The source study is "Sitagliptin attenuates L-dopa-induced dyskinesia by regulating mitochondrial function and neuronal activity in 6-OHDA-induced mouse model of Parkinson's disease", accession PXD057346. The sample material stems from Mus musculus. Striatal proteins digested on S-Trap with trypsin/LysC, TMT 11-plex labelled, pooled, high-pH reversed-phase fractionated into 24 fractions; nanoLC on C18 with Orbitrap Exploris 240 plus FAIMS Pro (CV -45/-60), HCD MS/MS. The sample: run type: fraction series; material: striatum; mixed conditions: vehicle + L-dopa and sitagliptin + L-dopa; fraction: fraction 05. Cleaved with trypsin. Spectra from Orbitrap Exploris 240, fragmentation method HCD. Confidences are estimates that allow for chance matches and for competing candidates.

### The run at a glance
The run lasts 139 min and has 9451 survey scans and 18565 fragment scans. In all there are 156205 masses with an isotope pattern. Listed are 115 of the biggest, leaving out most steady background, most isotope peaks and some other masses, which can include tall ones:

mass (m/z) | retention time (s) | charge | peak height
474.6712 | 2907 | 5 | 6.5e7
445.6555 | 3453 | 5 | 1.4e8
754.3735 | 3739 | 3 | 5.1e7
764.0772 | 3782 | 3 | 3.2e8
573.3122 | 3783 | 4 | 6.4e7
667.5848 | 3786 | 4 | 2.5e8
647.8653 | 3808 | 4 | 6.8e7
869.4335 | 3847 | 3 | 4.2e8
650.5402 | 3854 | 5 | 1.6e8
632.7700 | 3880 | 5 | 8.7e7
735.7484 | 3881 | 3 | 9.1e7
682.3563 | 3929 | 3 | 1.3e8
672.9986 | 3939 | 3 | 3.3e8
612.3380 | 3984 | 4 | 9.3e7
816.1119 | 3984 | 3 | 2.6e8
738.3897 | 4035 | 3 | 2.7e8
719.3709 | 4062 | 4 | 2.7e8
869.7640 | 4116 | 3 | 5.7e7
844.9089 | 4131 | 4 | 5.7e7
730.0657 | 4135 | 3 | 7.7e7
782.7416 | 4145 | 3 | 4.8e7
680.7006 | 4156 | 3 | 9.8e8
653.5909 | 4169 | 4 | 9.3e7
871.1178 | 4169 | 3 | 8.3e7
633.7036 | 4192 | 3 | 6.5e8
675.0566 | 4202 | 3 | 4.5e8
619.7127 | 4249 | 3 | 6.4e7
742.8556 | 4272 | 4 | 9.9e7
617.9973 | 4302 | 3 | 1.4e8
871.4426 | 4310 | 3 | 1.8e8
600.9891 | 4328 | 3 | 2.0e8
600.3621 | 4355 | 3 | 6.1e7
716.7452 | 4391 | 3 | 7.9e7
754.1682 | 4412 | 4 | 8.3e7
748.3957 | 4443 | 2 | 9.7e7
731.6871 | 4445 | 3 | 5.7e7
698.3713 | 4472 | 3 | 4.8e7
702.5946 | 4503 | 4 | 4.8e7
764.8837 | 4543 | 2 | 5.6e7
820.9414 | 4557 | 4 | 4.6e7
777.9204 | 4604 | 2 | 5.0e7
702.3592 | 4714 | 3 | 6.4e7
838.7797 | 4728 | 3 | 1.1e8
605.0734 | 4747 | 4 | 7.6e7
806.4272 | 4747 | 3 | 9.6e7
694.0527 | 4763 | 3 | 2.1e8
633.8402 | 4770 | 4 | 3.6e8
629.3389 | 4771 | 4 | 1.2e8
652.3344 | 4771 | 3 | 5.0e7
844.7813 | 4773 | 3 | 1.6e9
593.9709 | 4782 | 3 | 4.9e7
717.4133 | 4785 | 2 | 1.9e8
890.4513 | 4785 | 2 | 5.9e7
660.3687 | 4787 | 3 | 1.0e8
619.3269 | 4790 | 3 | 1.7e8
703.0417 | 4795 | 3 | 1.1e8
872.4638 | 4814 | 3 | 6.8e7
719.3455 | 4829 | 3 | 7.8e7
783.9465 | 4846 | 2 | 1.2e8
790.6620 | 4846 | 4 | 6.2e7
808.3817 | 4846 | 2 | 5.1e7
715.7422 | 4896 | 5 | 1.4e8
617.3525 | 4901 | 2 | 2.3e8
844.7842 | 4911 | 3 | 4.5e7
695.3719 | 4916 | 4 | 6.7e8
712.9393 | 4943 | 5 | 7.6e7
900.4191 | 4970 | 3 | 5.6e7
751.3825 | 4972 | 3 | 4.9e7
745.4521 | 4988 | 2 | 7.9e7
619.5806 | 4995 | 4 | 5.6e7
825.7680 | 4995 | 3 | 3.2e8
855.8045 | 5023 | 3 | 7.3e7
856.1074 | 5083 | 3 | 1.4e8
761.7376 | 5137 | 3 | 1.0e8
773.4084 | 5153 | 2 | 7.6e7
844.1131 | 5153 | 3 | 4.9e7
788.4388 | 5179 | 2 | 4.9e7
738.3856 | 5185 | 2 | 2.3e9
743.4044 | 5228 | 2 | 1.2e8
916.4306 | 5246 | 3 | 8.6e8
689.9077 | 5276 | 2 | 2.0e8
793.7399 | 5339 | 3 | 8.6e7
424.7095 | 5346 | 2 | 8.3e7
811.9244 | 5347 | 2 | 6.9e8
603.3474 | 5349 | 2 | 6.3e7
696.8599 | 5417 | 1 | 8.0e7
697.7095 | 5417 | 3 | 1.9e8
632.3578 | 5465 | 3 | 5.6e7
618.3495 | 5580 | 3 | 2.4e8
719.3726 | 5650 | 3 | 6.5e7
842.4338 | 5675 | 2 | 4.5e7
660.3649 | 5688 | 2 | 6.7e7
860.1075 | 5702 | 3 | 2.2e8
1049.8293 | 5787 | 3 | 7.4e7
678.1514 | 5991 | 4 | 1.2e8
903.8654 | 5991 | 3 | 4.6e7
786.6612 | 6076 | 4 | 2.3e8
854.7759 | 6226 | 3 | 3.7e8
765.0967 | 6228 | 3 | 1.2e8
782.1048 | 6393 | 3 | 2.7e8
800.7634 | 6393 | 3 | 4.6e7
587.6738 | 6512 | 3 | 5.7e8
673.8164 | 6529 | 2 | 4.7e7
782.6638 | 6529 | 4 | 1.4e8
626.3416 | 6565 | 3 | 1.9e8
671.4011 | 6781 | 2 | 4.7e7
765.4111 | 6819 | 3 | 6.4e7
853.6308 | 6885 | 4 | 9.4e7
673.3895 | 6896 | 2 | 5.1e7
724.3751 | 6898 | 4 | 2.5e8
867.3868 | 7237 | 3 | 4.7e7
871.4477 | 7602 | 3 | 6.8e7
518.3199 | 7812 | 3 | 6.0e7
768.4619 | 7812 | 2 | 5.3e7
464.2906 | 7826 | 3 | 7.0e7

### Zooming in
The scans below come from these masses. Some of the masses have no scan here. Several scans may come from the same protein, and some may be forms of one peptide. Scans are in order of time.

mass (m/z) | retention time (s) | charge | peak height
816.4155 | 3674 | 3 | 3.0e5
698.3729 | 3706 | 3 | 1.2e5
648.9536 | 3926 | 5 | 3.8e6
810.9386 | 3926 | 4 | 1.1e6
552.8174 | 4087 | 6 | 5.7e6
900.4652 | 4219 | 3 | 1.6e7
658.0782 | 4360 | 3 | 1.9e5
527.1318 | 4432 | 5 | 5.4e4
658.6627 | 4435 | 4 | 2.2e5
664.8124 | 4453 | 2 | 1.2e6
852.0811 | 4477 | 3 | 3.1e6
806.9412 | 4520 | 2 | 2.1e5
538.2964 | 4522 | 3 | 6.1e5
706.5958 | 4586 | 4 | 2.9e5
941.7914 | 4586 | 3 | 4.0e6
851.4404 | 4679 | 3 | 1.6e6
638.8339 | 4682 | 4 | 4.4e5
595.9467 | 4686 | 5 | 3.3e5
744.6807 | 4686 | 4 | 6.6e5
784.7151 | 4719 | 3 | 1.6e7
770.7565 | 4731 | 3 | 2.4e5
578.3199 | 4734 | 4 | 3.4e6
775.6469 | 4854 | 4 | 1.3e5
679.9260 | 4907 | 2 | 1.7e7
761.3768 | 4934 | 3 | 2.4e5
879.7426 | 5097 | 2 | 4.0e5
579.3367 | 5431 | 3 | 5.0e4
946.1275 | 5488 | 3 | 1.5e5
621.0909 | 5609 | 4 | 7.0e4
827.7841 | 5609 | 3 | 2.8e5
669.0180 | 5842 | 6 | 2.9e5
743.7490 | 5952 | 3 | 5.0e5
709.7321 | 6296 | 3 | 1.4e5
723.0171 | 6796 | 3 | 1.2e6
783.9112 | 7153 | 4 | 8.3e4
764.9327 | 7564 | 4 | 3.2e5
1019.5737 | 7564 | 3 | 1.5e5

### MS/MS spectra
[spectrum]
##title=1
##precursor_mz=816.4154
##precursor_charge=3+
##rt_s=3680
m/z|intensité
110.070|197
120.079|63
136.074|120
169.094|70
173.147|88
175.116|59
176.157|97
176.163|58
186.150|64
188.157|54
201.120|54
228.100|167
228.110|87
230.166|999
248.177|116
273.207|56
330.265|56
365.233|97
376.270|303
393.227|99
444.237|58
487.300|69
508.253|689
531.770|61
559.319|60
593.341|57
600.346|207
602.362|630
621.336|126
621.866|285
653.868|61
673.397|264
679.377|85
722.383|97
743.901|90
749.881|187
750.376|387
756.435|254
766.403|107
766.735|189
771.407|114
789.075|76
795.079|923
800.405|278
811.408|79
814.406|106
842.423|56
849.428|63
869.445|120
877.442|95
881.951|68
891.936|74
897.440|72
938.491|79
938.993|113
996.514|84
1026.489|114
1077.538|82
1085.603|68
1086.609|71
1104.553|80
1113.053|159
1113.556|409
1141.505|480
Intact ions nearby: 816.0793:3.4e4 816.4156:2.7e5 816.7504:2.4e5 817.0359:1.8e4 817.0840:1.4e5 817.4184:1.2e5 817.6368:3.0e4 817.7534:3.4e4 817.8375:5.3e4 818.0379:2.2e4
Leading candidate: [TMT6plex]-YDIEFEDK[TMT6plex]EM[Oxidation]APEK[TMT6plex]
Reliability: confident
Not ruled out: none in contention
Fragment assignments: [(376.270, "y1"), (602.362, "y3"), (673.397, "y4"), (653.868, "y7^2"), (849.428, "y10^2"), (393.227, "b1"), (508.253, "b2"), (621.336, "b3"), (750.376, "b4"), (897.440, "b5"), (1026.489, "b6"), (1141.505, "b7"), (749.881, "b8^2"), (814.406, "b9^2"), (487.300, "y2-18"), (756.435, "y5-64"), (621.866, "y7-64^2"), (365.233, "a1"), (593.341, "a3"), (722.383, "a4"), (869.445, "a5"), (795.079, "precursor-64^3"), (120.079, "immonium F"), (136.074, "immonium Y"), (230.166, "tag ion")]

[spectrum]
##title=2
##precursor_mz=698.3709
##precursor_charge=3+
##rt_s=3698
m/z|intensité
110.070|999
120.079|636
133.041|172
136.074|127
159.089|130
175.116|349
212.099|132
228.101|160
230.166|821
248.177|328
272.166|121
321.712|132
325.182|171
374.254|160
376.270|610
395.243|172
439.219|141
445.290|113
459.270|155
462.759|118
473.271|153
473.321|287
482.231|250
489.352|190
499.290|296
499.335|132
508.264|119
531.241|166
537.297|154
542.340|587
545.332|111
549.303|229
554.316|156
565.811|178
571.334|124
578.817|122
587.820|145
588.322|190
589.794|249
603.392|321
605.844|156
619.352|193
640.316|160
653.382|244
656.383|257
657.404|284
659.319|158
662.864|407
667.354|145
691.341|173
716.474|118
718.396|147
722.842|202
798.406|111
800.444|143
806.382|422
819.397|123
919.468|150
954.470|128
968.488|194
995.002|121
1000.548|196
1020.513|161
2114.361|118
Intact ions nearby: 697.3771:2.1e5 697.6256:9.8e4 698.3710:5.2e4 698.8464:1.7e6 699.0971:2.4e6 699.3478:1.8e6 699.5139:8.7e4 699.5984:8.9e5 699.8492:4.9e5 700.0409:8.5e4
Leading candidate: [TMT6plex]-GRQVFQQTLFC[Carbamidomethyl]PGGLR
Reliability: probable
Not ruled out: none in contention
Fragment assignments: [(175.116, "y1"), (499.290, "y5"), (659.319, "y6"), (806.382, "y7"), (919.468, "y8"), (1020.513, "y9"), (473.271, "b6^2"), (537.297, "b7^2"), (587.820, "b8^2"), (554.316, "b3-17"), (653.382, "b4-17"), (800.444, "b5-17"), (578.817, "b8-18^2"), (212.099, "internal-PGG"), (325.182, "internal-PGGL"), (120.079, "immonium F"), (133.041, "immonium C(cam)"), (230.166, "tag ion"), (588.322, "b8^2 M+1")]

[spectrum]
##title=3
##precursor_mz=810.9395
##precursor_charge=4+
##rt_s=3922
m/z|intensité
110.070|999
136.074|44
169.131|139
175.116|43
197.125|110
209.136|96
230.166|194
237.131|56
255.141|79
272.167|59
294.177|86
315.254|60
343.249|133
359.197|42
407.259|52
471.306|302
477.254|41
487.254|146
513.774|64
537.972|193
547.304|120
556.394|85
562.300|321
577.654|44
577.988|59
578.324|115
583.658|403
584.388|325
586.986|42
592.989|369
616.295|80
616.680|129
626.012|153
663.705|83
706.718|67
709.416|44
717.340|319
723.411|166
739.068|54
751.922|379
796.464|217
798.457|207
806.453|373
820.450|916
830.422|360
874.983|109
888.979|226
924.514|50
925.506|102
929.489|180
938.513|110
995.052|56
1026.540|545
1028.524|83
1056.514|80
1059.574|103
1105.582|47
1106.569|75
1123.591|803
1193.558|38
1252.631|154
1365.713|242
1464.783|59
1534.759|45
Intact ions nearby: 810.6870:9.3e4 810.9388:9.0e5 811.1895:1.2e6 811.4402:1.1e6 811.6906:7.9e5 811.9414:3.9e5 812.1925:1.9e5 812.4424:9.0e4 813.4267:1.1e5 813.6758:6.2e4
Leading candidate: [TMT6plex]-IQIPDEYK[TMT6plex]GHHVLEPPVITEQSPR
Reliability: confident
Not ruled out: none in contention
Fragment assignments: [(175.116, "y1"), (272.167, "y2"), (359.197, "y3"), (487.254, "y4"), (616.295, "y5"), (717.340, "y6"), (830.422, "y7"), (929.489, "y8"), (1026.540, "y9"), (513.774, "y9^2"), (1123.591, "y10"), (562.300, "y10^2"), (1252.631, "y11"), (1365.713, "y12"), (1464.783, "y13"), (343.249, "b1"), (471.306, "b2"), (584.388, "b3"), (796.464, "b5"), (925.506, "b6"), (723.411, "b8^2"), (751.922, "b9^2"), (820.450, "b10^2"), (547.304, "b10^3"), (888.979, "b11^2"), (592.989, "b11^3"), (938.513, "b12^2"), (626.012, "b12^3"), (995.052, "b13^2"), (663.705, "b13^3"), (1059.574, "b14^2"), (706.718, "b14^3"), (739.068, "b15^3"), (255.141, "y2-17"), (1105.582, "y10-18"), (1106.569, "y10-17"), (315.254, "a1"), (556.394, "a3"), (169.131, "internal-PV-28"), (197.125, "internal-PV"), (209.136, "internal-HV-28"), (237.131, "internal-HV"), (294.177, "internal-PPV"), (407.259, "internal-PPVI"), (110.070, "immonium H"), (136.074, "immonium Y"), (230.166, "tag ion")]

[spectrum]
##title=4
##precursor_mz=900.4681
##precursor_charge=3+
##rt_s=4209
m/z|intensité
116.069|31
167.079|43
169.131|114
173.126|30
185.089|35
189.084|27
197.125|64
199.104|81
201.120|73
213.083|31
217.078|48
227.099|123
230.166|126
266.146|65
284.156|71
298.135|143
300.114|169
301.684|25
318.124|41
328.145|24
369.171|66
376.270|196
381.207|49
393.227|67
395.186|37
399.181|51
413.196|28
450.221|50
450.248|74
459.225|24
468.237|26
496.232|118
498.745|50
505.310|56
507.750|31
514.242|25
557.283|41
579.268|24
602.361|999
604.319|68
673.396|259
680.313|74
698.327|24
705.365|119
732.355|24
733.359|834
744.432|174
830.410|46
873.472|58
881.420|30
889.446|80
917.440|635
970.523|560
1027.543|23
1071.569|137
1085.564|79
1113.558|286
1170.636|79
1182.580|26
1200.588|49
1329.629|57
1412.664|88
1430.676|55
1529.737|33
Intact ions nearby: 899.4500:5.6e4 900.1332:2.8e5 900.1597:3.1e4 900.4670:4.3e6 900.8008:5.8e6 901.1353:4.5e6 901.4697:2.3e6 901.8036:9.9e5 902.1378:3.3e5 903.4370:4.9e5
Leading candidate: [TMT6plex]-YGPGEPSPVSETVVTPEAAPEK[TMT6plex]
Reliability: confident
Not ruled out: none in contention
Fragment assignments: [(376.270, "y1"), (505.310, "y2"), (602.361, "y3"), (301.684, "y3^2"), (673.396, "y4"), (744.432, "y5"), (873.472, "y6"), (970.523, "y7"), (1071.569, "y8"), (1170.636, "y9"), (393.227, "b1"), (450.248, "b2"), (604.319, "b4"), (733.359, "b5"), (830.410, "b6"), (917.440, "b7"), (1113.558, "b9"), (1200.588, "b10"), (1329.629, "b11"), (1430.676, "b12"), (1529.737, "b13"), (1182.580, "b10-18"), (1412.664, "b12-18"), (705.365, "a5"), (889.446, "a7"), (1085.564, "a9"), (167.079, "internal-PS-18"), (169.131, "internal-PV-28"), (173.126, "internal-TV-28"), (185.089, "internal-PS"), (189.084, "internal-SE-28"), (197.125, "internal-PV"), (199.104, "internal-TP"), (201.120, "internal-TV"), (217.078, "internal-SE"), (227.099, "internal-EP"), (266.146, "internal-SPV-18"), (284.156, "internal-SPV"), (298.135, "internal-PEA"), (300.114, "internal-SET-18"), (318.124, "internal-SET"), (328.145, "internal-TPE"), (369.171, "internal-PEAA"), (381.207, "internal-PSPV"), (399.181, "internal-TPEA"), (413.196, "internal-PVSE"), (468.237, "internal-PSPVS"), (514.242, "internal-PVSET"), (230.166, "tag ion")]

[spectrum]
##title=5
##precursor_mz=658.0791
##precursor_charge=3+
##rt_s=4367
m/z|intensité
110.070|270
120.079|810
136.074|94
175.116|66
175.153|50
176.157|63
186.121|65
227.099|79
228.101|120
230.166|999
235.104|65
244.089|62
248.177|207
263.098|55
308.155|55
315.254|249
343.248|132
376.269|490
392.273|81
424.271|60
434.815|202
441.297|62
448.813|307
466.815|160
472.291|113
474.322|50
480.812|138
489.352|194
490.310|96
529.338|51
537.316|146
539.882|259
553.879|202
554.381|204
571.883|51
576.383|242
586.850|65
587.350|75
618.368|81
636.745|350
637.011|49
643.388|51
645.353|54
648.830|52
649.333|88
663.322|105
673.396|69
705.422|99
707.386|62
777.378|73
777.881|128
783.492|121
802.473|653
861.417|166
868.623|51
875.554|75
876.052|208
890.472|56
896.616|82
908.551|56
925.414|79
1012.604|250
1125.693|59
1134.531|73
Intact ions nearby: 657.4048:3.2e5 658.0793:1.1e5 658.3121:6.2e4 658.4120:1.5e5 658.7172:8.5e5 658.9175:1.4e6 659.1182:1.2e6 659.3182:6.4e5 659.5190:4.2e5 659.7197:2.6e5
Leading candidate: [TMT6plex]-IM[Oxidation]K[TMT6plex]LPLPESLK[TMT6plex]
Reliability: confident
Not ruled out: none in contention
Fragment assignments: [(376.269, "y1"), (489.352, "y2"), (576.383, "y3"), (705.422, "y4"), (802.473, "y5"), (1012.604, "y7"), (1125.693, "y8"), (343.248, "b1"), (424.271, "b3^2"), (480.812, "b4^2"), (529.338, "b5^2"), (896.616, "b4-64"), (315.254, "a1"), (636.745, "precursor-64^3"), (230.166, "tag ion")]

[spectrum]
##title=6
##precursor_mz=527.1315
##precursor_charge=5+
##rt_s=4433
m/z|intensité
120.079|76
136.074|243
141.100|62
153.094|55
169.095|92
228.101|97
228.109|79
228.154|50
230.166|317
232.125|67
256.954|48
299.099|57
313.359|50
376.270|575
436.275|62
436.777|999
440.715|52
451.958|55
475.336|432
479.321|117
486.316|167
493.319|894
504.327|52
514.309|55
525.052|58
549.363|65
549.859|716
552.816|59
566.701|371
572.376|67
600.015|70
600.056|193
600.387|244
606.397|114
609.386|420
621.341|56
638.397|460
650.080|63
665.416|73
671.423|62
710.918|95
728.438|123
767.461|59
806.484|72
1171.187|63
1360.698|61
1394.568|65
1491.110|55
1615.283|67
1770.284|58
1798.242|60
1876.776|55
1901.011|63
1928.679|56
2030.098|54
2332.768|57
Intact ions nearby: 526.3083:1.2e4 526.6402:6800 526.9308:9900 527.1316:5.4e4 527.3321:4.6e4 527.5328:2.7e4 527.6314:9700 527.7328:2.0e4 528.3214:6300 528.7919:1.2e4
Leading candidate: [TMT6plex]-K[TMT6plex]VADLILEK[TMT6plex]QPAYVK[TMT6plex]
Reliability: confident
Not ruled out: none in contention
Fragment assignments: [(376.270, "y1"), (475.336, "y2"), (638.397, "y3"), (806.484, "y5"), (710.918, "y8^2"), (767.461, "y9^2"), (436.777, "b4^2"), (493.319, "b5^2"), (549.859, "b6^2"), (606.397, "b7^2"), (566.701, "b9^3"), (609.386, "b10^3"), (665.416, "b12^3"), (141.100, "internal-PA-28"), (169.095, "internal-PA"), (486.316, "internal-K[TMT6plex]Q"), (728.438, "internal-LEK[TMT6plex]Q"), (136.074, "immonium Y"), (230.166, "tag ion")]

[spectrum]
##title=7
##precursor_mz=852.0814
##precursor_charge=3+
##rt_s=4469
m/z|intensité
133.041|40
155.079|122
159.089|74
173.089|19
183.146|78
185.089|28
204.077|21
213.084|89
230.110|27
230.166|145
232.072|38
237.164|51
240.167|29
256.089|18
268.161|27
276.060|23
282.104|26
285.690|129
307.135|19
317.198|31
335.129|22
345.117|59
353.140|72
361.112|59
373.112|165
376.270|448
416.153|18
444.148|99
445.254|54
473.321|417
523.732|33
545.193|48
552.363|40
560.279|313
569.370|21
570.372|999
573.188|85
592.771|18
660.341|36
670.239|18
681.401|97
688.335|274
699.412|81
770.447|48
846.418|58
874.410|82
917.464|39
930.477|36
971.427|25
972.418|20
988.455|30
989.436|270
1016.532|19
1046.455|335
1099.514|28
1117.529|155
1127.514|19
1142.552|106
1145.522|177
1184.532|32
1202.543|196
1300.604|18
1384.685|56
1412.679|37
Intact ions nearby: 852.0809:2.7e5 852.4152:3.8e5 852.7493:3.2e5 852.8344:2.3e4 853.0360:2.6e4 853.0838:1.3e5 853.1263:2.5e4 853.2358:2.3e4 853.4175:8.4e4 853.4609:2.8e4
Leading candidate: [TMT6plex]-SQDQWDGVGPLPDC[Carbamidomethyl]AEPPK[TMT6plex]
Reliability: confident
Not ruled out: none in contention
Fragment assignments: [(376.270, "y1"), (473.321, "y2"), (237.164, "y2^2"), (570.372, "y3"), (285.690, "y3^2"), (699.412, "y4"), (770.447, "y5"), (930.477, "y6"), (1142.552, "y8"), (317.198, "b1"), (445.254, "b2"), (560.279, "b3"), (688.335, "b4"), (874.410, "b5"), (989.436, "b6"), (1046.455, "b7"), (1145.522, "b8"), (1202.543, "b9"), (1412.679, "b11"), (552.363, "y3-18"), (681.401, "y4-18"), (971.427, "b6-18"), (972.418, "b6-17"), (1127.514, "b8-18"), (1184.532, "b9-18"), (660.341, "a4"), (846.418, "a5"), (1117.529, "a8"), (1384.685, "a11"), (155.079, "internal-GP"), (185.089, "internal-PD-28"), (204.077, "internal-C[Carbamidomethyl]A-28"), (213.084, "internal-PD"), (232.072, "internal-C[Carbamidomethyl]A"), (268.161, "internal-GPL"), (276.060, "internal-DC[Carbamidomethyl]"), (361.112, "internal-C[Carbamidomethyl]AE"), (373.112, "internal-PDC[Carbamidomethyl]"), (444.148, "internal-PDC[Carbamidomethyl]A"), (545.193, "internal-DQWD"), (573.188, "internal-PDC[Carbamidomethyl]AE"), (670.239, "internal-PDC[Carbamidomethyl]AEP"), (133.041, "immonium C(cam)"), (159.089, "immonium W"), (230.166, "tag ion")]

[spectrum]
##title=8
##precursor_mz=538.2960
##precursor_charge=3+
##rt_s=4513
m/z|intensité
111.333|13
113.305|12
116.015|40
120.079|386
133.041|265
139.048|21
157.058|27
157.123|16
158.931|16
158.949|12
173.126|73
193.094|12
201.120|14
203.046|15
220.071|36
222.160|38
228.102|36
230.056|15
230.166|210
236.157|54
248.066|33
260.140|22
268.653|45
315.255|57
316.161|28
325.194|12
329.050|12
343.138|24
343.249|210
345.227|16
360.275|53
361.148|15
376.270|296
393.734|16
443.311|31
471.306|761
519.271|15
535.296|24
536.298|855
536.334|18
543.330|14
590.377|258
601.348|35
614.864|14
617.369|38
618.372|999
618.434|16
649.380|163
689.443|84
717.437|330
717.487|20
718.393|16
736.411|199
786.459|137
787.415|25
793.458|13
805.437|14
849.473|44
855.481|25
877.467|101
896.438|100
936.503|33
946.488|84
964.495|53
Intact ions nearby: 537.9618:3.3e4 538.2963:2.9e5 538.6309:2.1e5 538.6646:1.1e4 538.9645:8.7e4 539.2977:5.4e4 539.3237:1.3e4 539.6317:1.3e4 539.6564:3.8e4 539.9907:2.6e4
Leading candidate: [TMT6plex]-IQFVC[Carbamidomethyl]SLC[Carbamidomethyl]K[TMT6plex]
Reliability: confident
Not ruled out: none in contention
Fragment assignments: [(376.270, "y1"), (536.298, "y2"), (268.653, "y2^2"), (649.380, "y3"), (325.194, "y3^2"), (736.411, "y4"), (896.438, "y5"), (343.249, "b1"), (471.306, "b2"), (618.372, "b3"), (717.437, "b4"), (877.467, "b5"), (964.495, "b6"), (519.271, "y2-17"), (260.140, "y2-17^2"), (601.348, "b3-17"), (946.488, "b6-18"), (315.255, "a1"), (443.311, "a2"), (590.377, "a3"), (689.443, "a4"), (849.473, "a5"), (936.503, "a6"), (173.126, "internal-SL-28"), (201.120, "internal-SL"), (220.071, "internal-C[Carbamidomethyl]S-28"), (230.056, "internal-C[Carbamidomethyl]S-18"), (248.066, "internal-C[Carbamidomethyl]S"), (343.138, "internal-C[Carbamidomethyl]SL-18"), (361.148, "internal-C[Carbamidomethyl]SL"), (120.079, "immonium F"), (133.041, "immonium C(cam)"), (230.166, "tag ion")]

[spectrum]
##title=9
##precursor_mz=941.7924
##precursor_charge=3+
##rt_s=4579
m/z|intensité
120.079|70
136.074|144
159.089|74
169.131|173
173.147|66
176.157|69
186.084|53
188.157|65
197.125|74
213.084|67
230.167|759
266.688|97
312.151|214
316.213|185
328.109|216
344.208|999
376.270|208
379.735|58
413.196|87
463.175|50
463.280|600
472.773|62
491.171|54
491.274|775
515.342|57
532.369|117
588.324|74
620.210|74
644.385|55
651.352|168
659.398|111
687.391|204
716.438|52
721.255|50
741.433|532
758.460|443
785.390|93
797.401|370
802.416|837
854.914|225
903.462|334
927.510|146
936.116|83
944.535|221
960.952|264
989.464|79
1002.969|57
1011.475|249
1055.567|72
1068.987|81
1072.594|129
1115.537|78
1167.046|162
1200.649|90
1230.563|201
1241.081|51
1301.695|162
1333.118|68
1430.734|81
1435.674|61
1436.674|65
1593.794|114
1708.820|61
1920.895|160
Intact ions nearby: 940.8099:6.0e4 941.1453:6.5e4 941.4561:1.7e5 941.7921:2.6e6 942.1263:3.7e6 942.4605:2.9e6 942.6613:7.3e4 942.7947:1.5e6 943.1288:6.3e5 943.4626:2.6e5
Leading candidate: [TMT6plex]-NFPVDTPDDYETQQWPERK[TMT6plex]
Reliability: confident
Not ruled out: none in contention
Fragment assignments: [(376.270, "y1"), (532.369, "y2"), (266.688, "y2^2"), (758.460, "y4"), (379.735, "y4^2"), (944.535, "y5"), (472.773, "y5^2"), (1072.594, "y6"), (1200.649, "y7"), (1301.695, "y8"), (651.352, "y8^2"), (1430.734, "y9"), (1593.794, "y10"), (797.401, "y10^2"), (1708.820, "y11"), (854.914, "y11^2"), (1920.895, "y13"), (960.952, "y13^2"), (1011.475, "y14^2"), (1068.987, "y15^2"), (1167.046, "y17^2"), (344.208, "b1"), (491.274, "b2"), (588.324, "b3"), (687.391, "b4"), (802.416, "b5"), (903.462, "b6"), (1115.537, "b8"), (1230.563, "b9"), (515.342, "y2-17"), (644.385, "y3-17"), (741.433, "y4-17"), (927.510, "y5-17"), (1055.567, "y6-17"), (1002.969, "y14-17^2"), (785.390, "b5-17"), (316.213, "a1"), (463.280, "a2"), (659.398, "a4"), (936.116, "precursor-17^3"), (169.131, "internal-PV-28"), (197.125, "internal-PV"), (213.084, "internal-PD"), (312.151, "internal-PVD"), (328.109, "internal-PDD"), (413.196, "internal-PVDT"), (491.171, "internal-PDDY"), (620.210, "internal-PDDYE"), (721.255, "internal-PDDYET"), (120.079, "immonium F"), (136.074, "immonium Y"), (159.089, "immonium W"), (230.167, "tag ion")]

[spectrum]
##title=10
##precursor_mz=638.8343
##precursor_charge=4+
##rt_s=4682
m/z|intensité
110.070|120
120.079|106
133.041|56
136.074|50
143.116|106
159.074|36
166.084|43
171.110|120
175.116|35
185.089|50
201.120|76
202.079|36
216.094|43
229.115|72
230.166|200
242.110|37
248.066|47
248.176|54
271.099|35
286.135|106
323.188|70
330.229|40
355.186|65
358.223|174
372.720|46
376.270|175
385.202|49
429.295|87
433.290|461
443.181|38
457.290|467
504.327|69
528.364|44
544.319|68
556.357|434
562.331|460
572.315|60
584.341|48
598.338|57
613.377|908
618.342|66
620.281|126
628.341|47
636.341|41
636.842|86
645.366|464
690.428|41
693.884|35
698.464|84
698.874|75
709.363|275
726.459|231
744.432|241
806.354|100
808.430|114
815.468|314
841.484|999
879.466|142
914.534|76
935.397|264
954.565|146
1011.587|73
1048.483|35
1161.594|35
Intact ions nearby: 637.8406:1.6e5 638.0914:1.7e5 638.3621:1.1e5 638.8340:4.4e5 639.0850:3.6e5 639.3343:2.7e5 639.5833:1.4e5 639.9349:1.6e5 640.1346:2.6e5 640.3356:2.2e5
Leading candidate: [TMT6plex]-GAVVGIDLGTTNSC[Carbamidomethyl]VAVM[Oxidation]EGK[TMT6plex]
Reliability: confident
Not ruled out: none in contention
Fragment assignments: [(376.270, "y1"), (433.290, "y2"), (562.331, "y3"), (709.363, "y4"), (355.186, "y4^2"), (808.430, "y5"), (879.466, "y6"), (358.223, "b2"), (457.290, "b3"), (556.357, "b4"), (613.377, "b5"), (726.459, "b6"), (841.484, "b7"), (954.565, "b8"), (1011.587, "b9"), (544.319, "y3-18"), (645.366, "y4-64"), (323.188, "y4-64^2"), (744.432, "y5-64"), (815.468, "y6-64"), (914.534, "y7-64"), (1161.594, "y9-64"), (330.229, "a2"), (429.295, "a3"), (528.364, "a4"), (698.464, "a6"), (143.116, "internal-AV-28"), (159.074, "internal-GT"), (171.110, "internal-AV"), (201.120, "internal-ID-28"), (202.079, "internal-NS"), (216.094, "internal-TN"), (229.115, "internal-ID"), (248.066, "internal-SC[Carbamidomethyl]"), (286.135, "internal-GID"), (385.202, "internal-VGID"), (133.041, "immonium C(cam)"), (230.166, "tag ion")]

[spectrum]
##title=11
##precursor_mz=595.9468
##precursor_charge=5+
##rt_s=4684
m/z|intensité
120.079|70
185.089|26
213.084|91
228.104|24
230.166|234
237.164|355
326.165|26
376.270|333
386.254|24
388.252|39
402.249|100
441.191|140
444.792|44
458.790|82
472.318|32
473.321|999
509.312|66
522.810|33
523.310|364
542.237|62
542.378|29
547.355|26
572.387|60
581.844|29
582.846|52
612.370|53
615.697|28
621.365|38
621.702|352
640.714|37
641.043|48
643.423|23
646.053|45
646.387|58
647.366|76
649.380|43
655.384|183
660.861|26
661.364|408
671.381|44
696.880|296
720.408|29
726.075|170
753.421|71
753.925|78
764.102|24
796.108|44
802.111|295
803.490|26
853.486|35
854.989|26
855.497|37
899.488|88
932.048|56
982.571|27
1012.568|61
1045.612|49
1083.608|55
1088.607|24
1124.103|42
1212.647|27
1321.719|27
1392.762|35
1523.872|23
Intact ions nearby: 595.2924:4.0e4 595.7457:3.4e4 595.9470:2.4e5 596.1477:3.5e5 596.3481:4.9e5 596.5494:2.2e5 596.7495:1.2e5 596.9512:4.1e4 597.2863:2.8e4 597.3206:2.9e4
Leading candidate: [TMT6plex]-K[TMT6plex]SELEFEALK[TMT6plex]TPDLDVPK[TMT6plex]
Reliability: confident
Not ruled out: none in contention
Fragment assignments: [(376.270, "y1"), (473.321, "y2"), (237.164, "y2^2"), (572.387, "y3"), (1012.568, "y7"), (803.490, "b3"), (402.249, "b3^2"), (458.790, "b4^2"), (1045.612, "b5"), (523.310, "b5^2"), (1321.719, "b7"), (661.364, "b7^2"), (1392.762, "b8"), (696.880, "b8^2"), (753.421, "b9^2"), (932.048, "b10^2"), (621.702, "b10^3"), (982.571, "b11^2"), (655.384, "b11^3"), (1088.607, "b13^2"), (726.075, "b13^3"), (802.111, "b15^3"), (185.089, "internal-PD-28"), (213.084, "internal-PD"), (326.165, "internal-PDL"), (441.191, "internal-PDLD"), (542.378, "internal-ALK[TMT6plex]"), (643.423, "internal-ALK[TMT6plex]T"), (671.381, "internal-K[TMT6plex]TPD"), (120.079, "immonium F"), (230.166, "tag ion"), (753.925, "b9^2 M+1")]

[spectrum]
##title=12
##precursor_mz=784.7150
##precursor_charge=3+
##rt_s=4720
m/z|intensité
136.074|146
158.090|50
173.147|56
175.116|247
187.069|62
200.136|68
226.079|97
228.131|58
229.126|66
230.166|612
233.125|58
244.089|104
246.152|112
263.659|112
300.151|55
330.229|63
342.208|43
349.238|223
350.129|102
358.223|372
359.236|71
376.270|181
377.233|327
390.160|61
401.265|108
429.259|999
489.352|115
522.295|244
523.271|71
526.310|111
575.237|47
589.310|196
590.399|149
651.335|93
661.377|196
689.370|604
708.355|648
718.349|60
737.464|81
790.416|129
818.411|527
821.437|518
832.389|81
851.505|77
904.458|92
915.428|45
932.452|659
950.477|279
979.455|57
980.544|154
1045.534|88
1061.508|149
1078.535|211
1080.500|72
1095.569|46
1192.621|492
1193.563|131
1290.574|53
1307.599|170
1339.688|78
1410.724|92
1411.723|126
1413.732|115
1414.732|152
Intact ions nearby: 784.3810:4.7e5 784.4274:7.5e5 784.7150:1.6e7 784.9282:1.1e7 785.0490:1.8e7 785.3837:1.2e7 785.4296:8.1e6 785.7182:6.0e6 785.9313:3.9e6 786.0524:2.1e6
Leading candidate: [TMT6plex]-QAPYENLNDQELGEYLAR
Reliability: confident
Not ruled out: none in contention
Fragment assignments: [(175.116, "y1"), (246.152, "y2"), (359.236, "y3"), (522.295, "y4"), (651.335, "y5"), (708.355, "y6"), (821.437, "y7"), (950.477, "y8"), (1078.535, "y9"), (1193.563, "y10"), (1307.599, "y11"), (832.389, "y14^2"), (358.223, "b1"), (429.259, "b2"), (526.310, "b3"), (689.370, "b4"), (818.411, "b5"), (932.452, "b6"), (1045.534, "b7"), (158.090, "y1-17"), (229.126, "y2-17"), (342.208, "y3-17"), (1061.508, "y9-17"), (1290.574, "y11-17"), (915.428, "b6-17"), (330.229, "a1"), (401.265, "a2"), (661.377, "a4"), (790.416, "a5"), (904.458, "a6"), (187.069, "internal-GE"), (200.136, "internal-NL-28"), (226.079, "internal-EN-18"), (228.131, "internal-NL"), (244.089, "internal-EN"), (300.151, "internal-ELG"), (350.129, "internal-GEY"), (390.160, "internal-PYE"), (136.074, "immonium Y"), (230.166, "tag ion")]
Likely co-fragmented peptide: [TMT6plex]-FPDENFTLK[TMT6plex], 2+, precursor 784.93. Ions: y1 376.270, y2 489.352, b3 589.310, y3 590.399, b4 718.349, y4 737.464, y5 851.505, b6 979.455, y6 980.544, b7 1080.500, y7 1095.569, y8 1192.621

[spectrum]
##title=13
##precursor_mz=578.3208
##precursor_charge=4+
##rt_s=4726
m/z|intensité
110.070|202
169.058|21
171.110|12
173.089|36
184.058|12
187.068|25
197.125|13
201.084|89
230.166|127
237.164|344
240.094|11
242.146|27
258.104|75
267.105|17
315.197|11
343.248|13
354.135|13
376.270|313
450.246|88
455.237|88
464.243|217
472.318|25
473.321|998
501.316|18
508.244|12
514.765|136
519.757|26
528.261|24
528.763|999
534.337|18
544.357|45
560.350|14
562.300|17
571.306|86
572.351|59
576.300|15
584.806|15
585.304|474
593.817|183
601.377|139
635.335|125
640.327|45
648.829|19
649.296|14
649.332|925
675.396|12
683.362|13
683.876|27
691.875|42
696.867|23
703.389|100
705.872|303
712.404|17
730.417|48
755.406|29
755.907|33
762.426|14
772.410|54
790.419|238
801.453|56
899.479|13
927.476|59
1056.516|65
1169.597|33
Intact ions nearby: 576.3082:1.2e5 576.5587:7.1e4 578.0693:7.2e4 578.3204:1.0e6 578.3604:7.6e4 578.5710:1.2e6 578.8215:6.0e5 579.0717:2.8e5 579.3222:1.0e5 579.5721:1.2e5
Leading candidate: [TMT6plex]-LGTAMSHEIQLVAEGAPK[TMT6plex]
Reliability: confident
Not ruled out: none in contention
Fragment assignments: [(376.270, "y1"), (473.321, "y2"), (237.164, "y2^2"), (544.357, "y3"), (601.377, "y4"), (730.417, "y5"), (801.453, "y6"), (343.248, "b1"), (501.316, "b3"), (572.351, "b4"), (703.389, "b5"), (790.419, "b6"), (927.476, "b7"), (464.243, "b7^2"), (1056.516, "b8"), (528.763, "b8^2"), (1169.597, "b9"), (585.304, "b9^2"), (649.332, "b10^2"), (705.872, "b11^2"), (755.406, "b12^2"), (712.404, "y5-18"), (683.876, "y11-17^2"), (772.410, "b6-18"), (455.237, "b7-18^2"), (519.757, "b8-18^2"), (576.300, "b9-18^2"), (640.327, "b10-18^2"), (696.867, "b11-18^2"), (675.396, "a5"), (762.426, "a6"), (899.479, "a7"), (169.058, "internal-EG-18"), (171.110, "internal-VA"), (173.089, "internal-TA"), (187.068, "internal-EG"), (201.084, "internal-AE"), (240.094, "internal-AEG-18"), (242.146, "internal-IQ"), (258.104, "internal-AEG"), (267.105, "internal-HE"), (354.135, "internal-SHE"), (508.244, "internal-HEIQ"), (110.070, "immonium H"), (230.166, "tag ion"), (755.907, "b12^2 M+1")]

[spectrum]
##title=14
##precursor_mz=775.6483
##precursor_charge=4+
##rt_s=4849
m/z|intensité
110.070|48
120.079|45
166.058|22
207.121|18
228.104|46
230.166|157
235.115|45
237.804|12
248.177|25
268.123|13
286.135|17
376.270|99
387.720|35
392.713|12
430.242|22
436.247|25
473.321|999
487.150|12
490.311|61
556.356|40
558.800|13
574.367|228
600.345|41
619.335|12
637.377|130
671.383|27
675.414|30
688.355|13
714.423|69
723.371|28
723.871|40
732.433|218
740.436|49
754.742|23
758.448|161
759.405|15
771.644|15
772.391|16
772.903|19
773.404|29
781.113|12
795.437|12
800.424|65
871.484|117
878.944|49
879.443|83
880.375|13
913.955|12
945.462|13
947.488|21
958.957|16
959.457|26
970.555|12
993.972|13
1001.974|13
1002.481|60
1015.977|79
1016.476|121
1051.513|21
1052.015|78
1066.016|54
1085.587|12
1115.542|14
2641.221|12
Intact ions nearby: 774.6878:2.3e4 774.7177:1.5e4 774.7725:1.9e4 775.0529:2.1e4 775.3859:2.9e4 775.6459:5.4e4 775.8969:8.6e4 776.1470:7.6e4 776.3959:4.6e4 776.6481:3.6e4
Leading candidate: [TMT6plex]-AEVAAEFLNDRVPN[Deamidated]C[Carbamidomethyl]NVVPHFNK[TMT6plex]
Reliability: likely
Not ruled out: [TMT6plex]-AEVAAEFLN[Deamidated]DRVPNC[Carbamidomethyl]NVVPHFNK[TMT6plex] - unlikely
Fragment assignments under the best match: [(376.270, "y1"), (490.311, "y2"), (637.377, "y3"), (387.720, "y4^2"), (871.484, "y5"), (436.247, "y5^2"), (970.555, "y6"), (430.242, "b2"), (600.345, "b4"), (671.383, "b5"), (800.424, "b6"), (947.488, "b7"), (723.371, "b11^2"), (772.903, "b12^2"), (878.944, "b14^2"), (958.957, "b15^2"), (1015.977, "b16^2"), (487.150, "internal-PN[Deamidated]C[Carbamidomethyl]N"), (110.070, "immonium H"), (120.079, "immonium F"), (230.166, "tag ion"), (723.871, "b11^2 M+1"), (773.404, "b12^2 M+1"), (879.443, "b14^2 M+1"), (959.457, "b15^2 M+1"), (1016.476, "b16^2 M+1")]

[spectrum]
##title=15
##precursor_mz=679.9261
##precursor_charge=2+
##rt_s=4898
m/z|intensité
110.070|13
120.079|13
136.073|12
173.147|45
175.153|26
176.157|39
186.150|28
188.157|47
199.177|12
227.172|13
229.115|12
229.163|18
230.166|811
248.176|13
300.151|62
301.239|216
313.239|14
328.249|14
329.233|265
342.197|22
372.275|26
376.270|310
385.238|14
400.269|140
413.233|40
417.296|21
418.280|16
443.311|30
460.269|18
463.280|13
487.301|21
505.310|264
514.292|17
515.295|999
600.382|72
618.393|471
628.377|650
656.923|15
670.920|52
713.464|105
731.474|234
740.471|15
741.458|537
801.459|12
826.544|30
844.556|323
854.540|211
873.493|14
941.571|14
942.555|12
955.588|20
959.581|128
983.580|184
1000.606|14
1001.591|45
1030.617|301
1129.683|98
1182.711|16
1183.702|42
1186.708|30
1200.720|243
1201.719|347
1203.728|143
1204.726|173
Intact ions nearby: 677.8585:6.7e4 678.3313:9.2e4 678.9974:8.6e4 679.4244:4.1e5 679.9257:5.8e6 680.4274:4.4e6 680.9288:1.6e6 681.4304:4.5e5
Leading candidate: [TMT6plex]-VADLILEK[TMT6plex]
Reliability: confident
Not ruled out: none in contention
Fragment assignments: [(376.270, "y1"), (505.310, "y2"), (618.393, "y3"), (731.474, "y4"), (844.556, "y5"), (959.581, "y6"), (1030.617, "y7"), (329.233, "b1"), (400.269, "b2"), (515.295, "b3"), (628.377, "b4"), (741.458, "b5"), (854.540, "b6"), (983.580, "b7"), (600.382, "y3-18"), (713.464, "y4-18"), (826.544, "y5-18"), (941.571, "y6-18"), (942.555, "y6-17"), (301.239, "a1"), (372.275, "a2"), (487.301, "a3"), (955.588, "a7"), (670.920, "precursor-18^2"), (199.177, "internal-LI-28"), (227.172, "internal-LI"), (229.115, "internal-DL"), (300.151, "internal-ADL"), (342.197, "internal-DLI"), (413.233, "internal-ADLI"), (230.166, "tag ion")]

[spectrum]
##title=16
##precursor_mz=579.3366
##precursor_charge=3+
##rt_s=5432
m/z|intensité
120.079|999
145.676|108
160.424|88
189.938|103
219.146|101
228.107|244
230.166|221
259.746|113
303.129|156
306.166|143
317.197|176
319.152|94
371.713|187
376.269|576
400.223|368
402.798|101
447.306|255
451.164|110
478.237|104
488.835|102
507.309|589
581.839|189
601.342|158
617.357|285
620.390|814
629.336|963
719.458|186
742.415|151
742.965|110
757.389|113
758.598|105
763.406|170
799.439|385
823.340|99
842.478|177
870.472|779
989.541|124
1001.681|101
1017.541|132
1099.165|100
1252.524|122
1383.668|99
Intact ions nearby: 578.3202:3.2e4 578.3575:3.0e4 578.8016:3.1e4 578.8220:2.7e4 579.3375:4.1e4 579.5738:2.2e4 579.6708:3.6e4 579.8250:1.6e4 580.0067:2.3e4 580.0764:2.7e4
Leading candidate: [TMT6plex]-SPSQIGAFVLMK[TMT6plex]
Reliability: confident
Not ruled out: none in contention
Fragment assignments: [(376.269, "y1"), (507.309, "y2"), (620.390, "y3"), (719.458, "y4"), (317.197, "b1"), (629.336, "b4"), (742.415, "b5"), (799.439, "b6"), (870.472, "b7"), (1017.541, "b8"), (601.342, "a4"), (842.478, "a7"), (989.541, "a8"), (120.079, "immonium F"), (230.166, "tag ion")]

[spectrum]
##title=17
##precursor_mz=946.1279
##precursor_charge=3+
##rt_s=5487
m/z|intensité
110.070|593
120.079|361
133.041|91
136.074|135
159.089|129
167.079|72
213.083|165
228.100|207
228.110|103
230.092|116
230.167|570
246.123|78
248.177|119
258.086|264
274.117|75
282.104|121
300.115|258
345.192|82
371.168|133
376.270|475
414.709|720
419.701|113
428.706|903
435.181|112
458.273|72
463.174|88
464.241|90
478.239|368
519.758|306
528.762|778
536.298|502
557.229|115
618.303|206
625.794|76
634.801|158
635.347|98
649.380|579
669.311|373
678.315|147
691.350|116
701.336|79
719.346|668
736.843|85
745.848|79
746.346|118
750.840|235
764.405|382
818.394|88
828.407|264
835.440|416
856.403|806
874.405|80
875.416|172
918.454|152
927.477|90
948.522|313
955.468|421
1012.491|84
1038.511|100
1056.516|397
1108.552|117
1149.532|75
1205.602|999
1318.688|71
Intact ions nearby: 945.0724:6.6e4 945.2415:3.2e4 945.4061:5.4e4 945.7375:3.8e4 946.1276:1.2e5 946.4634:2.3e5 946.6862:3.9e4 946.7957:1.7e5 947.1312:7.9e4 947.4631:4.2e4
Leading candidate: [TMT6plex]-DLC[Carbamidomethyl]THVTPDSYIPC[Carbamidomethyl]LADLC[Carbamidomethyl]K[TMT6plex]
Reliability: confident
Not ruled out: none in contention
Fragment assignments: [(376.270, "y1"), (536.298, "y2"), (649.380, "y3"), (764.405, "y4"), (835.440, "y5"), (948.522, "y6"), (1108.552, "y7"), (1205.602, "y8"), (1318.688, "y9"), (345.192, "b1"), (458.273, "b2"), (618.303, "b3"), (719.346, "b4"), (856.403, "b5"), (428.706, "b5^2"), (955.468, "b6"), (478.239, "b6^2"), (1056.516, "b7"), (528.762, "b7^2"), (634.801, "b9^2"), (678.315, "b10^2"), (701.336, "b4-18"), (419.701, "b5-18^2"), (1038.511, "b7-18"), (519.758, "b7-18^2"), (625.794, "b9-18^2"), (669.311, "b10-18^2"), (750.840, "b11-18^2"), (691.350, "a4"), (828.407, "a5"), (927.477, "a6"), (213.083, "internal-PD"), (230.092, "internal-PC[Carbamidomethyl]-28"), (246.123, "internal-LC[Carbamidomethyl]-28"), (258.086, "internal-PC[Carbamidomethyl]"), (274.117, "internal-LC[Carbamidomethyl]"), (282.104, "internal-PDS-18"), (300.115, "internal-PDS"), (371.168, "internal-IPC[Carbamidomethyl]"), (463.174, "internal-PDSY"), (557.229, "internal-PC[Carbamidomethyl]LAD"), (110.070, "immonium H"), (133.041, "immonium C(cam)"), (136.074, "immonium Y"), (230.167, "tag ion")]

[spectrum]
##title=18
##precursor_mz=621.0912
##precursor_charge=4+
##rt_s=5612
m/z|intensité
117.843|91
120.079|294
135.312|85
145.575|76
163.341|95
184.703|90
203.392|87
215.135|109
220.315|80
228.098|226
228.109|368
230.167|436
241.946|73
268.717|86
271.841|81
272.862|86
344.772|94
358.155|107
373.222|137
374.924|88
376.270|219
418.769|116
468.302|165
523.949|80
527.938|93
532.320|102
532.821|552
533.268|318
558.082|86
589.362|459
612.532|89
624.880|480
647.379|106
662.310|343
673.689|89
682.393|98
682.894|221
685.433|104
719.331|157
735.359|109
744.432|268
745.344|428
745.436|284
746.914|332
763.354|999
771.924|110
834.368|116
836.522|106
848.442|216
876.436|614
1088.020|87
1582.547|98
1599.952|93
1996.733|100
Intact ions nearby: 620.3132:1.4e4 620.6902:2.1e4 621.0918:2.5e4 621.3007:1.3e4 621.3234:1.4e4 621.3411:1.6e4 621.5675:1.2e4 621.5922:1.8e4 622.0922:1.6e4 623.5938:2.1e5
Leading candidate: [TMT6plex]-TSDETLLEDAIEVCK[TMT6plex]K[TMT6plex]
Reliability: confident
Not ruled out: none in contention
Fragment assignments: [(376.270, "y1"), (836.522, "y3"), (418.769, "y3^2"), (468.302, "y4^2"), (532.821, "y5^2"), (589.362, "y6^2"), (624.880, "y7^2"), (682.393, "y8^2"), (746.914, "y9^2"), (533.268, "b3"), (662.310, "b4"), (763.354, "b5"), (876.436, "b6"), (745.344, "b5-18"), (735.359, "a5"), (848.442, "a6"), (215.135, "internal-TL"), (358.155, "internal-LED"), (230.167, "tag ion")]

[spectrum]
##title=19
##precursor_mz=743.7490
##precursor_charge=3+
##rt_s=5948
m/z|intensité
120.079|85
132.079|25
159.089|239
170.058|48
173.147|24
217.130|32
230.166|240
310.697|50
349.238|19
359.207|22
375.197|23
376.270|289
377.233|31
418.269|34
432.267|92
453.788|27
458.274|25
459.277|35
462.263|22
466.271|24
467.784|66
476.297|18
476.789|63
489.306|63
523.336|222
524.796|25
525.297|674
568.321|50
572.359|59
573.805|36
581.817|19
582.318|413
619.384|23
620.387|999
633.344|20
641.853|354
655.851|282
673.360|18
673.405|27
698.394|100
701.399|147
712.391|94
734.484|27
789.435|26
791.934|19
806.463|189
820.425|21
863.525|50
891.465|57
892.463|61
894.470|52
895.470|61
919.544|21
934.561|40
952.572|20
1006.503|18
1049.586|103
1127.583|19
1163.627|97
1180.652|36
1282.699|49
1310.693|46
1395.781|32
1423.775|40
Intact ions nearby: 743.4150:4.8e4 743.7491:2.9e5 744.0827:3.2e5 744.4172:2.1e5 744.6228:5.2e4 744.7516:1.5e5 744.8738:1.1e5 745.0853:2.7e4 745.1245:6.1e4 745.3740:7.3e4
Leading candidate: unidentified

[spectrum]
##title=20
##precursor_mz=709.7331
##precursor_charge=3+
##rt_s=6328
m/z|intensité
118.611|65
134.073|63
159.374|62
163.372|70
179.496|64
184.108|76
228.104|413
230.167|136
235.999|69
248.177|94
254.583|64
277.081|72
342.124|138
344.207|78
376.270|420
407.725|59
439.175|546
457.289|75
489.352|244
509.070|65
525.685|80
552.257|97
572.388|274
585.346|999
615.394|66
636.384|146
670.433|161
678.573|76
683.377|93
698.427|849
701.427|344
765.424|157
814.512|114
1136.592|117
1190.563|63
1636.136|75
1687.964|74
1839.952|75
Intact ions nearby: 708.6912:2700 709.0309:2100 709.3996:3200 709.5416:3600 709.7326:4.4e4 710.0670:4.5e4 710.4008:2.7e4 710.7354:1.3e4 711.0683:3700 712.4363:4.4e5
Leading candidate: [TMT6plex]-NLQIPPEDLIEM[Oxidation]LK[TMT6plex]
Reliability: confident
Not ruled out: none in contention
Fragment assignments: [(376.270, "y1"), (489.352, "y2"), (636.384, "y3"), (765.424, "y4"), (344.207, "b1"), (457.289, "b2"), (585.346, "b3"), (698.427, "b4"), (1136.592, "b8"), (572.388, "y3-64"), (701.427, "y4-64"), (814.512, "y5-64"), (670.433, "a4"), (277.081, "internal-EM[Oxidation]"), (342.124, "internal-PED"), (439.175, "internal-PPED"), (552.257, "internal-PPEDL"), (230.167, "tag ion")]

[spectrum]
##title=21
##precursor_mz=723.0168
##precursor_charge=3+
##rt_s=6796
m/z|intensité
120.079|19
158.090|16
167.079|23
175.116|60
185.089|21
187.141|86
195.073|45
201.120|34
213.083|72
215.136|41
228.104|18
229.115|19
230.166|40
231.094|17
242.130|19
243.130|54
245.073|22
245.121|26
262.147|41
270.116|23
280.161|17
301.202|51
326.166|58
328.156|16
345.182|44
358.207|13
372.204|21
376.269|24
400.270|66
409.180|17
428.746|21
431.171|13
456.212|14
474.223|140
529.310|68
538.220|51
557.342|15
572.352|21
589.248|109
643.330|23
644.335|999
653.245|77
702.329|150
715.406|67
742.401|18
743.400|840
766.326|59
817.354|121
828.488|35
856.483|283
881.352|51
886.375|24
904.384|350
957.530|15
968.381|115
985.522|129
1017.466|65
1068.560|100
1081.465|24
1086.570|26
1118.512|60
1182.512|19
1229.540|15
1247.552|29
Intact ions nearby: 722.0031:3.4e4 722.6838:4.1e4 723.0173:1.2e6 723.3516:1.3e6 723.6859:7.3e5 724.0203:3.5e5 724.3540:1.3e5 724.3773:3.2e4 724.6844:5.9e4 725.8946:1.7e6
Leading candidate: [TMT6plex]-AVEDVLETLSDIDEM[Oxidation]SR
Reliability: confident
Not ruled out: none in contention
Fragment assignments: [(175.116, "y1"), (262.147, "y2"), (409.180, "y3"), (538.220, "y4"), (653.245, "y5"), (766.326, "y6"), (881.352, "y7"), (968.381, "y8"), (1081.465, "y9"), (1182.512, "y10"), (301.202, "b1"), (400.270, "b2"), (529.310, "b3"), (644.335, "b4"), (743.400, "b5"), (856.483, "b6"), (985.522, "b7"), (1086.570, "b8"), (158.090, "y1-17"), (245.121, "y2-17"), (345.182, "y3-64"), (474.223, "y4-64"), (589.248, "y5-64"), (702.329, "y6-64"), (817.354, "y7-64"), (904.384, "y8-64"), (1017.466, "y9-64"), (1118.512, "y10-64"), (1247.552, "y11-64"), (1068.560, "b8-18"), (715.406, "a5"), (828.488, "a6"), (957.530, "a7"), (187.141, "internal-TL-28"), (201.120, "internal-LS"), (213.083, "internal-ET-18"), (215.136, "internal-TL"), (229.115, "internal-VE"), (231.094, "internal-ET"), (243.130, "internal-LE"), (245.073, "internal-ED"), (431.171, "internal-SDID"), (230.166, "tag ion")]

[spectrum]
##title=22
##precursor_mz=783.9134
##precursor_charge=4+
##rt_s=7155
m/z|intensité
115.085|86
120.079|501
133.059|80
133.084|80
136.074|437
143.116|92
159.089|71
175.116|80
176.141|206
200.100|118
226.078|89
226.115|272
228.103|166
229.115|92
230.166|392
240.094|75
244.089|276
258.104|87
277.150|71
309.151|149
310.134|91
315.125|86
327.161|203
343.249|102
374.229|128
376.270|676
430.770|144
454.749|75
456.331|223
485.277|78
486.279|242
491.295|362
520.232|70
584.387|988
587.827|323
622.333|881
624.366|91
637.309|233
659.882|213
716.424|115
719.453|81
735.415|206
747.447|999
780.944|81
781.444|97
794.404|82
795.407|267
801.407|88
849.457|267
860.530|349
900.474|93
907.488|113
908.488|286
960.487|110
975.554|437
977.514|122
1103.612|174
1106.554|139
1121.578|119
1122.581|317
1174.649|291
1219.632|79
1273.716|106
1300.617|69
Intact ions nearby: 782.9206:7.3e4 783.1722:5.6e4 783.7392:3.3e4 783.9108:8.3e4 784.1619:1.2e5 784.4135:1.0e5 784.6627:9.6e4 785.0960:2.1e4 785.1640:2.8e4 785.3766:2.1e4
Leading candidate: [TMT6plex]-LLQYLDQAVAQDPQTLEQNIMDK[TMT6plex]
Reliability: confident
Not ruled out: none in contention
Fragment assignments: [(376.270, "y1"), (491.295, "y2"), (622.333, "y3"), (735.415, "y4"), (849.457, "y5"), (977.514, "y6"), (1106.554, "y7"), (1219.632, "y8"), (343.249, "b1"), (456.331, "b2"), (584.387, "b3"), (747.447, "b4"), (860.530, "b5"), (975.554, "b6"), (1103.612, "b7"), (1174.649, "b8"), (1273.716, "b9"), (960.487, "y6-17"), (719.453, "a4"), (200.100, "internal-QA"), (226.115, "internal-PQ"), (229.115, "internal-LD"), (240.094, "internal-EQ-18"), (244.089, "internal-DQ"), (258.104, "internal-EQ"), (277.150, "internal-YL"), (309.151, "internal-PQT-18"), (315.125, "internal-DQA"), (327.161, "internal-PQT"), (520.232, "internal-QYLD"), (136.074, "immonium Y"), (230.166, "tag ion")]

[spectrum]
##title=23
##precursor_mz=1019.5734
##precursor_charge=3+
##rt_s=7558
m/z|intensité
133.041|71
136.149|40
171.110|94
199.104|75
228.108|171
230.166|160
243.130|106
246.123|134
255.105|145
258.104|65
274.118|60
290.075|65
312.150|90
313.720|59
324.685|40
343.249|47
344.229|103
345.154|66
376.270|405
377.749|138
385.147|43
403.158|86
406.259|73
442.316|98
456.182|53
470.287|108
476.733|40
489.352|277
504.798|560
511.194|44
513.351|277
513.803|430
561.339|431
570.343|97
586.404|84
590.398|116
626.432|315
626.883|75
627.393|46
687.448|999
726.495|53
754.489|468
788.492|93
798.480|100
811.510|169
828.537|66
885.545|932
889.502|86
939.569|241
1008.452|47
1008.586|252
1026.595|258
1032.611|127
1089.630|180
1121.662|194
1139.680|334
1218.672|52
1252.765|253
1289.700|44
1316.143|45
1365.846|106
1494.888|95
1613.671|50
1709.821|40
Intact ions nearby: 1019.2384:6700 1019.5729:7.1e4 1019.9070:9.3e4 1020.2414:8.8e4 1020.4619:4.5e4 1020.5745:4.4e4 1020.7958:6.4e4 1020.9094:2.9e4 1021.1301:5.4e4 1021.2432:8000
Leading candidate: [TMT6plex]-LVALQGQSLILEC[Carbamidomethyl]IAEGFPTPTIK[TMT6plex]
Reliability: confident
Not ruled out: none in contention
Fragment assignments: [(376.270, "y1"), (489.352, "y2"), (590.398, "y3"), (687.448, "y4"), (344.229, "y4^2"), (788.492, "y5"), (885.545, "y6"), (1032.611, "y7"), (1089.630, "y8"), (1218.672, "y9"), (1289.700, "y10"), (343.249, "b1"), (442.316, "b2"), (513.351, "b3"), (626.432, "b4"), (754.489, "b5"), (811.510, "b6"), (939.569, "b7"), (1026.595, "b8"), (1139.680, "b9"), (1252.765, "b10"), (1365.846, "b11"), (1494.888, "b12"), (1008.586, "b8-18"), (1121.662, "b9-18"), (726.495, "a5"), (171.110, "internal-VA"), (199.104, "internal-PT"), (243.130, "internal-LE"), (246.123, "internal-C[Carbamidomethyl]I-28"), (258.104, "internal-AEG"), (274.118, "internal-C[Carbamidomethyl]I"), (290.075, "internal-EC[Carbamidomethyl]"), (345.154, "internal-C[Carbamidomethyl]IA"), (385.147, "internal-LEC[Carbamidomethyl]-18"), (403.158, "internal-LEC[Carbamidomethyl]"), (133.041, "immonium C(cam)"), (230.166, "tag ion")]

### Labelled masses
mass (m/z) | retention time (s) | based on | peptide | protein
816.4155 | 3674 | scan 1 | [TMT6plex]-YDIEFEDK[TMT6plex]EM[Oxidation]APEK[TMT6plex] | L1cam
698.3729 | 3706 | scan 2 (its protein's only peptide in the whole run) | [TMT6plex]-GRQVFQQTLFC[Carbamidomethyl]PGGLR | Irf3 (rests on one peptide)
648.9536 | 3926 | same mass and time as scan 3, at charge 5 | [TMT6plex]-IQIPDEYK[TMT6plex]GHHVLEPPVITEQSPR | L1cam
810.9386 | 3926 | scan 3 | [TMT6plex]-IQIPDEYK[TMT6plex]GHHVLEPPVITEQSPR | L1cam
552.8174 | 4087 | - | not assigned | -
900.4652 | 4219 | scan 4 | [TMT6plex]-YGPGEPSPVSETVVTPEAAPEK[TMT6plex] | L1cam
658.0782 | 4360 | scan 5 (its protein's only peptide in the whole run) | [TMT6plex]-IM[Oxidation]K[TMT6plex]LPLPESLK[TMT6plex] | Pcmtd1 (rests on one peptide)
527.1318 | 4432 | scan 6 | [TMT6plex]-K[TMT6plex]VADLILEK[TMT6plex]QPAYVK[TMT6plex] | Vps50
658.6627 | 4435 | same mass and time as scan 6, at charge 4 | [TMT6plex]-K[TMT6plex]VADLILEK[TMT6plex]QPAYVK[TMT6plex] | Vps50
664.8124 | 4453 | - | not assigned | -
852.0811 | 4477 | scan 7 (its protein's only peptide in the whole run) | [TMT6plex]-SQDQWDGVGPLPDC[Carbamidomethyl]AEPPK[TMT6plex] | Ctnnd2 (rests on one peptide)
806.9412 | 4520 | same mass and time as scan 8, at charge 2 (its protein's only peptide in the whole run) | [TMT6plex]-IQFVC[Carbamidomethyl]SLC[Carbamidomethyl]K[TMT6plex] | Akap8l (rests on one peptide)
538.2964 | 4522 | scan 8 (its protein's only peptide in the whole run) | [TMT6plex]-IQFVC[Carbamidomethyl]SLC[Carbamidomethyl]K[TMT6plex] | Akap8l (rests on one peptide)
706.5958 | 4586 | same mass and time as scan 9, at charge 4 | [TMT6plex]-NFPVDTPDDYETQQWPERK[TMT6plex] | Scg2
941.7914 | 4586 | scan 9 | [TMT6plex]-NFPVDTPDDYETQQWPERK[TMT6plex] | Scg2
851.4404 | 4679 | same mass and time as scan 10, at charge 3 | [TMT6plex]-GAVVGIDLGTTNSC[Carbamidomethyl]VAVM[Oxidation]EGK[TMT6plex] | Hspa9
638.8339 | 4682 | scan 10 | [TMT6plex]-GAVVGIDLGTTNSC[Carbamidomethyl]VAVM[Oxidation]EGK[TMT6plex] | Hspa9
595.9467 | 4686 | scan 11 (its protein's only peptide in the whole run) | [TMT6plex]-K[TMT6plex]SELEFEALK[TMT6plex]TPDLDVPK[TMT6plex] | Wdr44 (rests on one peptide)
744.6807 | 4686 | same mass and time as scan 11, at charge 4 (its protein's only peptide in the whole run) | [TMT6plex]-K[TMT6plex]SELEFEALK[TMT6plex]TPDLDVPK[TMT6plex] | Wdr44 (rests on one peptide)
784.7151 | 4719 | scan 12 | [TMT6plex]-QAPYENLNDQELGEYLAR | Scg2
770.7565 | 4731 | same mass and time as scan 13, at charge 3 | [TMT6plex]-LGTAMSHEIQLVAEGAPK[TMT6plex] | L1cam
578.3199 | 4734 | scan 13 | [TMT6plex]-LGTAMSHEIQLVAEGAPK[TMT6plex] | L1cam
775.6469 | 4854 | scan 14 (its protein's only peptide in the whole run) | [TMT6plex]-AEVAAEFLNDRVPN[Deamidated]C[Carbamidomethyl]NVVPHFNK[TMT6plex] (site uncertain) | Uba3 (rests on one peptide)
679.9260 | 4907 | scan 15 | [TMT6plex]-VADLILEK[TMT6plex] | Vps50
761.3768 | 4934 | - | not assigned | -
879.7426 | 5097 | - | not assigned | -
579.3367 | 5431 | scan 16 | [TMT6plex]-SPSQIGAFVLMK[TMT6plex] | Hspa9
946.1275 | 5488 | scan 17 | [TMT6plex]-DLC[Carbamidomethyl]THVTPDSYIPC[Carbamidomethyl]LADLC[Carbamidomethyl]K[TMT6plex] | Vps50
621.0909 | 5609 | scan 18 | [TMT6plex]-TSDETLLEDAIEVCK[TMT6plex]K[TMT6plex] | Uchl3
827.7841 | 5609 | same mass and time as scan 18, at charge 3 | [TMT6plex]-TSDETLLEDAIEVCK[TMT6plex]K[TMT6plex] | Uchl3
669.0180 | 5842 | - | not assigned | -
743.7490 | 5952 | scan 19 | not assigned | -
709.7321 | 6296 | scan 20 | [TMT6plex]-NLQIPPEDLIEM[Oxidation]LK[TMT6plex] | Scg2
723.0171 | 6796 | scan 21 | [TMT6plex]-AVEDVLETLSDIDEM[Oxidation]SR | Ints1
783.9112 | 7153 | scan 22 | [TMT6plex]-LLQYLDQAVAQDPQTLEQNIMDK[TMT6plex] | Ints1
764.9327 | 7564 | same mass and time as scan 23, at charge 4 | [TMT6plex]-LVALQGQSLILEC[Carbamidomethyl]IAEGFPTPTIK[TMT6plex] | L1cam
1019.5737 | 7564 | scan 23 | [TMT6plex]-LVALQGQSLILEC[Carbamidomethyl]IAEGFPTPTIK[TMT6plex] | L1cam

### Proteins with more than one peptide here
- Scans 1, 3, 4, 13 and 23: 5 peptides of Neural cell adhesion molecule L1 (L1cam, Q6PGJ3). These scans cover residues 20-43, 119-136, 251-274, 647-660 and 694-715 of its 1259 residues.
- Scans 6, 15 and 17: 3 peptides of Syndetin (Vps50, Q8CI71). These scans cover residues 103-117 and 311-330 of its 964 residues.
- Scans 9, 12 and 20: 3 peptides of Secretogranin-2 (Scg2, Q03517). These scans cover residues 144-162, 359-372 and 493-510 of its 617 residues.
- Scans 10 and 16: 2 peptides of Stress-70 protein, mitochondrial (Hspa9, P38647). These scans cover residues 53-73 and 162-173 of its 679 residues.
- Scans 21 and 22: 2 peptides of Integrator complex subunit 1 (Ints1, Q6P4S8). These scans cover residues 1263-1285 and 2064-2080 of its 2195 residues.